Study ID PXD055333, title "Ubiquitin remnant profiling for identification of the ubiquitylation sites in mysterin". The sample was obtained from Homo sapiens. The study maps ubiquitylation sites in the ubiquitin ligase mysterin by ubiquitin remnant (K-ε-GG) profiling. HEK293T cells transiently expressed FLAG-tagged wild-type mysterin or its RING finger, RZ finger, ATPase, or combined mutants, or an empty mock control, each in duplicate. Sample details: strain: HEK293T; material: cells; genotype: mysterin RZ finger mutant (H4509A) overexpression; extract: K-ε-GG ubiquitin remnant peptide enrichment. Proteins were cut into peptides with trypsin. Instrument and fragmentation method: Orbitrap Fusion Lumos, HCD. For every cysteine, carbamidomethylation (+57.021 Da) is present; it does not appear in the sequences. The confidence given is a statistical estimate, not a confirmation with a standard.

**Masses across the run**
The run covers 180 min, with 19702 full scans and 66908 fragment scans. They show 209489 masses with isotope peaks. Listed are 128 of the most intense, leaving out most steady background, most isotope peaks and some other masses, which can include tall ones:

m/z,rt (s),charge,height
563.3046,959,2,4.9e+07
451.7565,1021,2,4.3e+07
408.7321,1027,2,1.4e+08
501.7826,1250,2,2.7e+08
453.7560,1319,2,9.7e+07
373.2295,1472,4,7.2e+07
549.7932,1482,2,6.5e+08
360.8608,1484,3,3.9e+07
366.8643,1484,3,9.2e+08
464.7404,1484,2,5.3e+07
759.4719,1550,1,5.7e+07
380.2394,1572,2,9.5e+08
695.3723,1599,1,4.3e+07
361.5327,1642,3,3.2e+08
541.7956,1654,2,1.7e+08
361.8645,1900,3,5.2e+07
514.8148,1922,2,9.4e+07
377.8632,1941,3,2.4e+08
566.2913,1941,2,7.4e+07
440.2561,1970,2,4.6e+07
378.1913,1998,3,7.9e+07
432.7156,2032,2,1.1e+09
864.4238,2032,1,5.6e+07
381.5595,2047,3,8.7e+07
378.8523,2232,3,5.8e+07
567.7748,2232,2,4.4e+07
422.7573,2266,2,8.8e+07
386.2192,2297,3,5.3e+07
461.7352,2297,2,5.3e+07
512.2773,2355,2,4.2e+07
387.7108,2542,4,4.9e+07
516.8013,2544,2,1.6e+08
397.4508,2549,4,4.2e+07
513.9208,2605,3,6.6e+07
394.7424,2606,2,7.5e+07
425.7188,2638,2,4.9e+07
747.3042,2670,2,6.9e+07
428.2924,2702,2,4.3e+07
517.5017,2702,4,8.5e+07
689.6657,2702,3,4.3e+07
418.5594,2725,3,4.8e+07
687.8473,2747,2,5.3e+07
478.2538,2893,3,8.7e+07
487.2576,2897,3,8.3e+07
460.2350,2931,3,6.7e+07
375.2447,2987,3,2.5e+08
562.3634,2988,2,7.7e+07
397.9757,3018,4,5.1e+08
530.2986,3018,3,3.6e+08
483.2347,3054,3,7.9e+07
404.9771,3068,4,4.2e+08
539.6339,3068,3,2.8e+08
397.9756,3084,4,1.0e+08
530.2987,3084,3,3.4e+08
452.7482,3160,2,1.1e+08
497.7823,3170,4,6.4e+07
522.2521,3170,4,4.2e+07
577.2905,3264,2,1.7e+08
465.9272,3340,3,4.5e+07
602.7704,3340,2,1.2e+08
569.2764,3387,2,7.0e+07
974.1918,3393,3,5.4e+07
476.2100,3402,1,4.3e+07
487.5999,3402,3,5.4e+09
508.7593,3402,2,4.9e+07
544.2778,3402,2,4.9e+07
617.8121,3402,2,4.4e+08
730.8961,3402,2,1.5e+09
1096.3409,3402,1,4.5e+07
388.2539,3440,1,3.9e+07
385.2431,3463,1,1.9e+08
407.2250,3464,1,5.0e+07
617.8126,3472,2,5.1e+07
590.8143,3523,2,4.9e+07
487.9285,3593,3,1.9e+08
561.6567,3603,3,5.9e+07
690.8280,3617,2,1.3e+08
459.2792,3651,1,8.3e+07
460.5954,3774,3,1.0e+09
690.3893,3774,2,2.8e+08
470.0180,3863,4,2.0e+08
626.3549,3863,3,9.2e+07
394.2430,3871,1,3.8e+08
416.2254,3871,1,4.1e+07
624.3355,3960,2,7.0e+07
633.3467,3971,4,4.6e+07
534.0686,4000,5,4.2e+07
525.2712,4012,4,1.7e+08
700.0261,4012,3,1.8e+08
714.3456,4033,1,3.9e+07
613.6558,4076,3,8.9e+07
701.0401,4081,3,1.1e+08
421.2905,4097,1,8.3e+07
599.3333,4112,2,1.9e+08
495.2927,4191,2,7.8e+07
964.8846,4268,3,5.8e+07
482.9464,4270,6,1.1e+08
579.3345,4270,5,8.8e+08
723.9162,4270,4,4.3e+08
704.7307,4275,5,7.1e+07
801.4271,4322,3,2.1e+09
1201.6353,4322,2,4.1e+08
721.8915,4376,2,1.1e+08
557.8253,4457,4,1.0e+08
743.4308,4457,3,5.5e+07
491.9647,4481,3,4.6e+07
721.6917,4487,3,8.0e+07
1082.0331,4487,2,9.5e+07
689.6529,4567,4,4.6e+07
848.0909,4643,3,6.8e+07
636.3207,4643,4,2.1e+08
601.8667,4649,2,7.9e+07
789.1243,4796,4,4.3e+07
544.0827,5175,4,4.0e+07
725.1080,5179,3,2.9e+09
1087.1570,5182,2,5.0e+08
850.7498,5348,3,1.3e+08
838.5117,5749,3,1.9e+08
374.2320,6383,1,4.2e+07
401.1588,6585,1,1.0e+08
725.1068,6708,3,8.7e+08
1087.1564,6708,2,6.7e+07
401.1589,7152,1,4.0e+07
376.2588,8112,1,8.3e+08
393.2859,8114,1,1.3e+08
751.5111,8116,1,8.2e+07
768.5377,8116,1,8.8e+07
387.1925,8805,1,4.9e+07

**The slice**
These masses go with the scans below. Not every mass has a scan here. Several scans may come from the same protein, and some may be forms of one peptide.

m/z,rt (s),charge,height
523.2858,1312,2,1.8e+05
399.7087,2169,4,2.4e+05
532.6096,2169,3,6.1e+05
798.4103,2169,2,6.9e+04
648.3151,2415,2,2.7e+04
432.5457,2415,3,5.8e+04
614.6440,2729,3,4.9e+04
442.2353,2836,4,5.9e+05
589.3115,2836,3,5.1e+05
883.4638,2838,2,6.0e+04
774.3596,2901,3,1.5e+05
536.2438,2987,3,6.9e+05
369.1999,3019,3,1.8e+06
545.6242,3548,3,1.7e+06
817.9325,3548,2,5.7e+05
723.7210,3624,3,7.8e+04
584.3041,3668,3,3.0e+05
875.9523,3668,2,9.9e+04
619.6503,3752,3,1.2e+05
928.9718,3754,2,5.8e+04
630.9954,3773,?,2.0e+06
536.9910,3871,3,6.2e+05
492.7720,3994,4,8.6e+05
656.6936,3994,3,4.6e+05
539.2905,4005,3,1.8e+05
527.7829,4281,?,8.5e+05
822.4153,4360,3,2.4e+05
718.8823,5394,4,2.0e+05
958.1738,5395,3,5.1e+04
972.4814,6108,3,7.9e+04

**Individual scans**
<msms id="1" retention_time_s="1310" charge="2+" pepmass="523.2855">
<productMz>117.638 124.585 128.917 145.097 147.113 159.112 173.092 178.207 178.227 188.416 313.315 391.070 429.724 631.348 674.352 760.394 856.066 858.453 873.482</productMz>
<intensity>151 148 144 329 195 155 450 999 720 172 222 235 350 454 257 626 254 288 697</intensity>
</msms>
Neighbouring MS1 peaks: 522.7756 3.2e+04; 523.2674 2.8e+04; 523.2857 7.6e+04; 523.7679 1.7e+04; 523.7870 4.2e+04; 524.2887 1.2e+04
ID: TALENQK[GG]K (good, 95%)
What each peak is: 145.10 (a2); 147.11 (y1); 173.09 (b2); 631.35 (y4); 760.39 (y5); 873.48 (y6)

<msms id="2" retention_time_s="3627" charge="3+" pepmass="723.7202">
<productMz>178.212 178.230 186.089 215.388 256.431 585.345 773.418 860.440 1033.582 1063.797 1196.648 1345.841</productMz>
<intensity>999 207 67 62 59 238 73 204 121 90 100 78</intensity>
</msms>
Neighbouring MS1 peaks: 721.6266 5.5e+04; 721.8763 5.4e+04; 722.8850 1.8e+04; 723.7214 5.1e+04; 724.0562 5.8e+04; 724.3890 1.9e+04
ID: VKPQPPLSDAYLSGMPAK[GG]R (good, 90%)
What each peak is: 585.35 (y4); 773.42 (y6); 860.44 (y7); 1033.58 (b10); 1196.65 (b11)

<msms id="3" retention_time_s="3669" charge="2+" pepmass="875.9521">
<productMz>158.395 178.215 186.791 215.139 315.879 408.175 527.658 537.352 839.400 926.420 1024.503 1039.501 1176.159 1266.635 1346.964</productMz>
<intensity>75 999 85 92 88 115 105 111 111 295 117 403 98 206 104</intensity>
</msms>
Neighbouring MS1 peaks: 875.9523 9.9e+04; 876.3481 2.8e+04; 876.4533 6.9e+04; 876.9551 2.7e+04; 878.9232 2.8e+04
ID: IEK[GG]NILSSADYVER (good, 90%)
What each peak is: 215.14 (a2); 839.40 (y7); 926.42 (y8); 1039.50 (y9); 1266.64 (y11)

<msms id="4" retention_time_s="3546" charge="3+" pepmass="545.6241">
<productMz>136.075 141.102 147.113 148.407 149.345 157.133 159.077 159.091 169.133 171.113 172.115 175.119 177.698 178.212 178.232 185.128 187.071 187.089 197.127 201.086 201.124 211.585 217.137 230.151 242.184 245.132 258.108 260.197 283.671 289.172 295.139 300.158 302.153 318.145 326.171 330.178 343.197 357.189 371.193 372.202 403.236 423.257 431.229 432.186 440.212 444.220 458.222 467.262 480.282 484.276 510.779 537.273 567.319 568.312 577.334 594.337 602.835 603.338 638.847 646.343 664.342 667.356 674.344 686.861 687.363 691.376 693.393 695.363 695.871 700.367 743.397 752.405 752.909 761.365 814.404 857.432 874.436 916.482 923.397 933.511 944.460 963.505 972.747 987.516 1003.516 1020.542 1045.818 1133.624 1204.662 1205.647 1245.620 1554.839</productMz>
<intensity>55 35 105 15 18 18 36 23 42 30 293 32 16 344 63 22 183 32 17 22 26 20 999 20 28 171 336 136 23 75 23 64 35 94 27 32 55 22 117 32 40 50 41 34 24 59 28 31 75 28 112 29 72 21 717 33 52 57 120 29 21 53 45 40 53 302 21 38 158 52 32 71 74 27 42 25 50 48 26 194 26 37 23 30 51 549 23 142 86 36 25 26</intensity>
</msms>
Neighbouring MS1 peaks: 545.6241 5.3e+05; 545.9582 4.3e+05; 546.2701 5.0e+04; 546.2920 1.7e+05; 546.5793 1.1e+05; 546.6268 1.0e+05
ID: MLGEALSK[GG]NPGYIK (firm, 99%)
What each peak is: 136.08 (imm(Y)); 147.11 (y1); 157.13 (AL-CO internal); 159.08 (GE-CO internal); 171.11 (LG internal); 185.13 (AL internal); 187.07 (GE internal); 201.09 (EA internal); 201.12 (LS internal); 217.14 (a2); 242.18 (y2-H2O); 245.13 (b2); 258.11 (GEA internal); 260.20 (y2); 289.17 (y5^2); 302.15 (b3); 318.15 (PGY internal); 330.18 (SK[GG] internal); 357.19 (K[GG]N internal); 371.19 (LGEA internal); 423.26 (y3); 431.23 (PGYI internal); 432.19 (NPGY internal); 444.22 (SK[GG]N internal); 467.26 (y7^2); 480.28 (y4); 510.78 (y8^2); 567.32 (y9^2); 577.33 (y5); 602.84 (y10^2); 603.34 (y10^2+i); 667.36 (y11^2); 674.34 (y6-NH3); 686.86 (y12-H2O^2); 687.36 (y12-NH3^2); 691.38 (y6); 695.87 (y12^2); 743.40 (y13-H2O^2); 752.41 (y13^2); 752.91 (y13^2+i); 916.48 (y7-NH3); 933.51 (y7); 1003.52 (y8-NH3); 1020.54 (y8); 1133.62 (y9); 1204.66 (y10)

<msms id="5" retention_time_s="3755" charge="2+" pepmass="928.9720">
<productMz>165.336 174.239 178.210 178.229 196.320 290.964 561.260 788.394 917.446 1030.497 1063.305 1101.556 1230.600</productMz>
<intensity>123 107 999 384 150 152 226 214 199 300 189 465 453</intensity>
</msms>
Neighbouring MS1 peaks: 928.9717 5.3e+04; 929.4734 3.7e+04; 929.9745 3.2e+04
ID: LAAEK[GG]EALEQVAEEGR (good, 90%)
What each peak is: 561.26 (y5); 788.39 (y7); 917.45 (y8); 1030.50 (y9); 1101.56 (y10); 1230.60 (y11)

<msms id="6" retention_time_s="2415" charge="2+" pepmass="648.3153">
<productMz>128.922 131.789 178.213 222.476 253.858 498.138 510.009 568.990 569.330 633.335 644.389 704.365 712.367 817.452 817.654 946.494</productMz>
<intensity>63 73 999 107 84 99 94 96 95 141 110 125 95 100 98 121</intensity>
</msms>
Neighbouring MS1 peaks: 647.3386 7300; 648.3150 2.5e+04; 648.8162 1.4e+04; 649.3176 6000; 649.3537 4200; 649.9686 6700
ID: ADYEIASK[GG]ER (good, 90%)
What each peak is: 633.34 (y4); 704.37 (y5); 817.45 (y6); 946.49 (y7)

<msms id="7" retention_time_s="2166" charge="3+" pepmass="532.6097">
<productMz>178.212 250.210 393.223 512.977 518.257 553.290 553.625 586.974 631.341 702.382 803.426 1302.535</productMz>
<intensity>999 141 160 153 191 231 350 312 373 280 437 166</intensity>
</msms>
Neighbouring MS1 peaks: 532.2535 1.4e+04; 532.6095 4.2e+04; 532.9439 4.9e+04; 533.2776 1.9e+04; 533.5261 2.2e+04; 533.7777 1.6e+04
ID: GQEHVK[GG]TALENQK (good, 90%)
What each peak is: 518.26 (y4); 631.34 (y5); 702.38 (y6); 803.43 (y7)

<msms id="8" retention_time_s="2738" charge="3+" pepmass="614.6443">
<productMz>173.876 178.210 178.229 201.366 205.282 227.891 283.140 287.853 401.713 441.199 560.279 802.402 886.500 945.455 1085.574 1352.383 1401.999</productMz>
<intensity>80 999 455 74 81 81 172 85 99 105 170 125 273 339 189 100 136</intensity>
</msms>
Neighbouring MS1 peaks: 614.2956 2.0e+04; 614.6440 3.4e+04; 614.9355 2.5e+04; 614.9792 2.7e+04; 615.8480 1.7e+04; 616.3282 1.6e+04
ID: GKPEDVMPSVK[GG]GAQER (tentative, 60%) / something unlisted (tentative, 40%)
What each peak is: 401.71 (y6^2); 560.28 (y5); 802.40 (y6); 1085.57 (y9)

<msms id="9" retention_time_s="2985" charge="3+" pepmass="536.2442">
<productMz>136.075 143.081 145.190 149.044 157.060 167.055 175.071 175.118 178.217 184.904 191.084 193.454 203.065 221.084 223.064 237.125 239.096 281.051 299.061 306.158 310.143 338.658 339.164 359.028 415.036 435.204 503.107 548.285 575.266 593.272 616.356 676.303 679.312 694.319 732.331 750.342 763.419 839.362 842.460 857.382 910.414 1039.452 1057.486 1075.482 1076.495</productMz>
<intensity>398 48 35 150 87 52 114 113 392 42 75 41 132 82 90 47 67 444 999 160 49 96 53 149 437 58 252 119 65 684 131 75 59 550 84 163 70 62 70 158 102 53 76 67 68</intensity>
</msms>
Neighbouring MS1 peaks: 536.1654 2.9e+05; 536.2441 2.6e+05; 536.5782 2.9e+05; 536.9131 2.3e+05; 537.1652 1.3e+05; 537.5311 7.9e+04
ID: SDSK[GG]FAYTGTEMR (firm, 99%)
What each peak is: 136.08 (imm(Y)); 175.07 (a2); 175.12 (y1); 203.07 (b2); 306.16 (y2); 338.66 (y6-H2O^2); 435.20 (y3); 548.29 (SK[GG]FA internal); 575.27 (y5-H2O); 593.27 (y5); 676.30 (y6-H2O); 679.31 (b5); 694.32 (y6); 732.33 (b6-H2O); 750.34 (b6); 839.36 (y7-H2O); 857.38 (y7); 910.41 (y8-H2O); 1057.49 (y9-H2O); 1075.48 (y9); 1076.50 (y9+i)

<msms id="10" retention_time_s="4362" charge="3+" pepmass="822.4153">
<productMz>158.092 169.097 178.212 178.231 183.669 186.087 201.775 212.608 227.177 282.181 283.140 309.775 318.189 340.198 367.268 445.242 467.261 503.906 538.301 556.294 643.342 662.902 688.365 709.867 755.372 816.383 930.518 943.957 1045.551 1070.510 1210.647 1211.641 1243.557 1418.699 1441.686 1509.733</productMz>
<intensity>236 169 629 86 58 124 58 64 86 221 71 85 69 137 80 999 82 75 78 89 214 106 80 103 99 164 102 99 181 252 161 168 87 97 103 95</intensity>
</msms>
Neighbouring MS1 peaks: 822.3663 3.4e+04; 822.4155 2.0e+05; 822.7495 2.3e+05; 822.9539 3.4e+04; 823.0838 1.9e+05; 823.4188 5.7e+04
ID: NAPALISEYSLHVPSDQPTPK[GG]S (good, 90%)
What each peak is: 158.09 (a2); 186.09 (b2); 282.18 (PAL internal); 283.14 (b3); 445.24 (y3); 467.26 (b5); 538.30 (PTPK[GG] internal); 643.34 (y5); 1070.51 (y9)

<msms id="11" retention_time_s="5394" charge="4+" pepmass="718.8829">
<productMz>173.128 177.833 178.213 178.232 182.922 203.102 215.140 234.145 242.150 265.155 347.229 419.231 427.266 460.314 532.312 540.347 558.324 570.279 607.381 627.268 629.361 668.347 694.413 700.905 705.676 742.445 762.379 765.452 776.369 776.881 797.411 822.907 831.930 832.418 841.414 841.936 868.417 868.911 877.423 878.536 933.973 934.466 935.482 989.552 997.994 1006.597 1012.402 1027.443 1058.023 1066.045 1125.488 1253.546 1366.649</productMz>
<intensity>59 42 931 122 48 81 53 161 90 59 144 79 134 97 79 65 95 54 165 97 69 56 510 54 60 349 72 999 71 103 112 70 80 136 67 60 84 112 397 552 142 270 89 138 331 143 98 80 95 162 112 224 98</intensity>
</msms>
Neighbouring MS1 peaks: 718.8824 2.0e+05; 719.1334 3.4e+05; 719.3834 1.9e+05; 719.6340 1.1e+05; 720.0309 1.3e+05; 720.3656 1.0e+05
ID: TTLK[GG]ALPEGACHLSCLQIASFLLSK (firm, 99%)
What each peak is: 203.10 (b2); 215.14 (TL internal); 234.15 (y2); 242.15 (LQ internal); 347.23 (y3); 419.23 (IASF internal); 427.27 (LK[GG]A internal); 460.31 (y4); 540.35 (LK[GG]AL internal); 558.32 (b4); 607.38 (y5); 629.36 (b5); 694.41 (y6); 742.45 (b6); 765.45 (y7); 797.41 (b14^2); 868.42 (b15-H2O^2); 868.91 (b15-NH3^2); 877.42 (b15^2); 878.54 (y8); 933.97 (b16^2); 997.99 (b17^2); 1006.60 (y9); 1066.05 (y19^2)

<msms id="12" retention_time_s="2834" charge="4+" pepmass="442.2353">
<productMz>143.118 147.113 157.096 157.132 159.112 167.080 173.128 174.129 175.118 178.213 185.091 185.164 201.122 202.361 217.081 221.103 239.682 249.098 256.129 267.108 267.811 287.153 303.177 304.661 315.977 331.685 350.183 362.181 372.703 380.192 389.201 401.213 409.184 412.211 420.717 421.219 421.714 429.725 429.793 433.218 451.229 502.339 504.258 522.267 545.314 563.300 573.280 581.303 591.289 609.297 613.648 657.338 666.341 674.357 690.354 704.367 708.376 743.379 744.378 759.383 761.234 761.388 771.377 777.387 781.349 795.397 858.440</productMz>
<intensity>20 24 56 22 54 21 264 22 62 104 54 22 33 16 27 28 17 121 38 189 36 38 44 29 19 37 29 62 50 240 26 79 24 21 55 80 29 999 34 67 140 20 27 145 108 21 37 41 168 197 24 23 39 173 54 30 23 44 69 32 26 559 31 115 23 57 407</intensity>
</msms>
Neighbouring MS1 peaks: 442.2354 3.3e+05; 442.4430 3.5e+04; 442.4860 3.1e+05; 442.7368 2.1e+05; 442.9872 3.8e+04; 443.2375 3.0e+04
ID: EHIAASVSIPSEK[GG]QR (firm, 99%)
What each peak is: 157.10 (PS-CO internal); 167.08 (PS-H2O internal); 173.13 (SI-CO internal); 174.13 (SI-CO internal+i); 175.12 (y1); 185.09 (PS internal); 201.12 (SI internal); 217.08 (SE internal); 249.10 (b2-H2O); 267.11 (b2); 303.18 (y2); 362.18 (b3-H2O); 380.19 (b3); 389.20 (b8-H2O^2); 420.72 (y6-H2O^2); 429.73 (y6^2); 433.22 (b4-H2O); 451.23 (b4); 504.26 (b5-H2O); 522.27 (b5); 545.31 (y3); 581.30 (a6); 591.29 (b6-H2O); 609.30 (b6); 674.36 (y4); 690.35 (b7-H2O); 743.38 (y5-H2O); 761.39 (y5); 777.39 (b8-H2O); 795.40 (b8); 858.44 (y6)

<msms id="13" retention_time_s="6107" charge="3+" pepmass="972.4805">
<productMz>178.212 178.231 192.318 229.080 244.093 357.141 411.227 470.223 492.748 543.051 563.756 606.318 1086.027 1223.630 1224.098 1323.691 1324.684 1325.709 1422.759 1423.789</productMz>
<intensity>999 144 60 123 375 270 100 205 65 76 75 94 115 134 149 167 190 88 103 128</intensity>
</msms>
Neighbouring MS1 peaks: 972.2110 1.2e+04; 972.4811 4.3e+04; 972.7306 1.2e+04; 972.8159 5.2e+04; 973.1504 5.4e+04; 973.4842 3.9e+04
ID: [Acetyl]-ADQLYLENIDEFVTDQNK[GG]IVTYK (good, 85%) / something unlisted (speculative, 15%)
What each peak is: 229.08 (b2); 357.14 (b3); 411.23 (y3); 470.22 (b4); 1223.63 (y19^2); 1323.69 (y10); 1324.68 (y10+i); 1422.76 (y11)

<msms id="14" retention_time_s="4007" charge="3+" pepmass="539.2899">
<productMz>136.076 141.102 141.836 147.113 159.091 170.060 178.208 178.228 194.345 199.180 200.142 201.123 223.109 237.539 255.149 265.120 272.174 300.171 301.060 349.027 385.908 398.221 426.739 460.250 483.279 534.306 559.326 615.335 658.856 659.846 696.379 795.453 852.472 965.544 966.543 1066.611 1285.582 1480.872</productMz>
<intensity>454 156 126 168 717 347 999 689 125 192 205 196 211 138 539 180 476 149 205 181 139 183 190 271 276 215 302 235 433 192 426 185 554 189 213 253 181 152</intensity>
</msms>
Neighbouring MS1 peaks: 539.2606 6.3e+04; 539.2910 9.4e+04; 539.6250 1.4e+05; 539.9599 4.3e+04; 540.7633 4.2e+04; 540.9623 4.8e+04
ID: WLSYTLGVHVNQAK (firm, 99%)
What each peak is: 136.08 (imm(Y)); 147.11 (y1); 159.09 (imm(W)); 201.12 (y2-NH3); 265.12 (YT internal); 272.17 (a2); 300.17 (b2); 398.22 (y7^2); 426.74 (y8^2); 460.25 (y4); 483.28 (y9^2); 559.33 (y5); 615.34 (y11^2); 658.86 (y12^2); 696.38 (y6); 795.45 (y7); 852.47 (y8); 965.54 (y9); 966.54 (y9+i); 1066.61 (y10)

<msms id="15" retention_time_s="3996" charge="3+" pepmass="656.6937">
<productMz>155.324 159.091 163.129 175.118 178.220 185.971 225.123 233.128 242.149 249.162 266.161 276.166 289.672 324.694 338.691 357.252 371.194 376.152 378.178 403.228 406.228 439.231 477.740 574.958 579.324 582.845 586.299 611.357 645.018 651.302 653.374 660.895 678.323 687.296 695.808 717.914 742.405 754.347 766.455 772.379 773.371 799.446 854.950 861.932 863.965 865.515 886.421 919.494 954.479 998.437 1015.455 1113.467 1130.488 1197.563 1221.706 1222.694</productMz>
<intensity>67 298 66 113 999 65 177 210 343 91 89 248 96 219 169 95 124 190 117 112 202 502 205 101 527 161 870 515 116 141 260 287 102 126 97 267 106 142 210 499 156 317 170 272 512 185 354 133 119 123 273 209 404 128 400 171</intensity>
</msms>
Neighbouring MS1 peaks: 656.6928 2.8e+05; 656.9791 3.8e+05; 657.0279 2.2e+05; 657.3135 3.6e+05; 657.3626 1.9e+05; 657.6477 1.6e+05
ID: LQEYNVGGK[GG]VIHLVER (firm, 99%)
What each peak is: 175.12 (y1); 225.12 (b2-NH3); 242.15 (b2); 371.19 (b3); 403.23 (y3); 582.85 (y9^2); 611.36 (y10^2); 653.37 (y5); 660.90 (y11^2); 717.91 (y12^2); 766.46 (y6); 799.45 (y13^2); 854.95 (y14-H2O^2); 863.97 (y14^2); 865.52 (y7); 919.49 (y15-NH3^2); 1221.71 (y10)

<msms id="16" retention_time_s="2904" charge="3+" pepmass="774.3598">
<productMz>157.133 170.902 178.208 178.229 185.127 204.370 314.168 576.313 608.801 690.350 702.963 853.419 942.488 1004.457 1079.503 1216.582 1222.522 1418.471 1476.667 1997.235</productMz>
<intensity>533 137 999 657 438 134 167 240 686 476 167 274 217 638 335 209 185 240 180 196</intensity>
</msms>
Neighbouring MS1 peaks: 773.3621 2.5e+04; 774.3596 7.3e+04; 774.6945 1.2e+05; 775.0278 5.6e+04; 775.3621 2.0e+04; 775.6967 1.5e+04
ID: AIEPQK[GG]EEADENYNSVNTR (good, 90%)
What each peak is: 157.13 (a2); 185.13 (b2); 314.17 (b3); 576.31 (y5); 690.35 (y6); 853.42 (y7); 1004.46 (y16^2)

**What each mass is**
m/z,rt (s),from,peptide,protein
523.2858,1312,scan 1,TALENQK[GG]K,STX4
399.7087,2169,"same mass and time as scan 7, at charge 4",GQEHVK[GG]TALENQK,STX4
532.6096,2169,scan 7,GQEHVK[GG]TALENQK,STX4
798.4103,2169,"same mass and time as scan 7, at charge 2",GQEHVK[GG]TALENQK,STX4
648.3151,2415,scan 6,ADYEIASK[GG]ER,LUC7L
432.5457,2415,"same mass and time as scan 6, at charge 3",ADYEIASK[GG]ER,LUC7L
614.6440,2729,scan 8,GKPEDVMPSVK[GG]GAQER (uncertain),"UBFD1, if the peptide is right"
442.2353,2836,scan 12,EHIAASVSIPSEK[GG]QR,BAG6
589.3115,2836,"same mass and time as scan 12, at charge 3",EHIAASVSIPSEK[GG]QR,BAG6
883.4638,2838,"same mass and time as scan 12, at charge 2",EHIAASVSIPSEK[GG]QR,BAG6
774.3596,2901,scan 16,AIEPQK[GG]EEADENYNSVNTR,STX4
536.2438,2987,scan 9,SDSK[GG]FAYTGTEMR,BRCC3
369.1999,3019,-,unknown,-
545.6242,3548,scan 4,MLGEALSK[GG]NPGYIK,PHB2
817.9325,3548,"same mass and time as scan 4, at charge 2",MLGEALSK[GG]NPGYIK,PHB2
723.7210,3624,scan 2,VKPQPPLSDAYLSGMPAK[GG]R,BAG6
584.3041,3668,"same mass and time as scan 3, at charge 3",IEK[GG]NILSSADYVER,STX4
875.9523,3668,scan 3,IEK[GG]NILSSADYVER,STX4
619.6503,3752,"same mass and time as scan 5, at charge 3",LAAEK[GG]EALEQVAEEGR,ITPRIP
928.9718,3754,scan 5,LAAEK[GG]EALEQVAEEGR,ITPRIP
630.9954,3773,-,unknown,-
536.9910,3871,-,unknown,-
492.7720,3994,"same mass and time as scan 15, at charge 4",LQEYNVGGK[GG]VIHLVER,BAG6
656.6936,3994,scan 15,LQEYNVGGK[GG]VIHLVER,BAG6
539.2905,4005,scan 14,WLSYTLGVHVNQAK,POLD3
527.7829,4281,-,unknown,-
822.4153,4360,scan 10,NAPALISEYSLHVPSDQPTPK[GG]S,ITPRIP
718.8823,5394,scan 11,TTLK[GG]ALPEGACHLSCLQIASFLLSK,ITPRIP
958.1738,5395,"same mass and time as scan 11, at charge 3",TTLK[GG]ALPEGACHLSCLQIASFLLSK,ITPRIP
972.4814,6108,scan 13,[Acetyl]-ADQLYLENIDEFVTDQNK[GG]IVTYK,POLD3

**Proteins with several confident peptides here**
- Scans 1, 3, 7 and 16: 4 peptides of Syntaxin-4 (STX4, Q12846). These scans cover residues 103-121 and 241-268 of its 297 residues.
- Scans 2, 12 and 15: 3 peptides of Large proline-rich protein BAG6 (BAG6, P46379). These scans cover residues 44-58, 72-87 and 1032-1050 of its 1132 residues.
- Scans 5, 10 and 11: 3 peptides of Inositol 1,4,5-trisphosphate receptor-interacting protein (ITPRIP, Q8IWB1). These scans cover residues 62-77, 394-418 and 526-547 of its 547 residues.
- Scans 13 and 14: 2 peptides of DNA polymerase delta subunit 3 (POLD3, Q15054). These scans cover residues 2-38 of its 466 residues.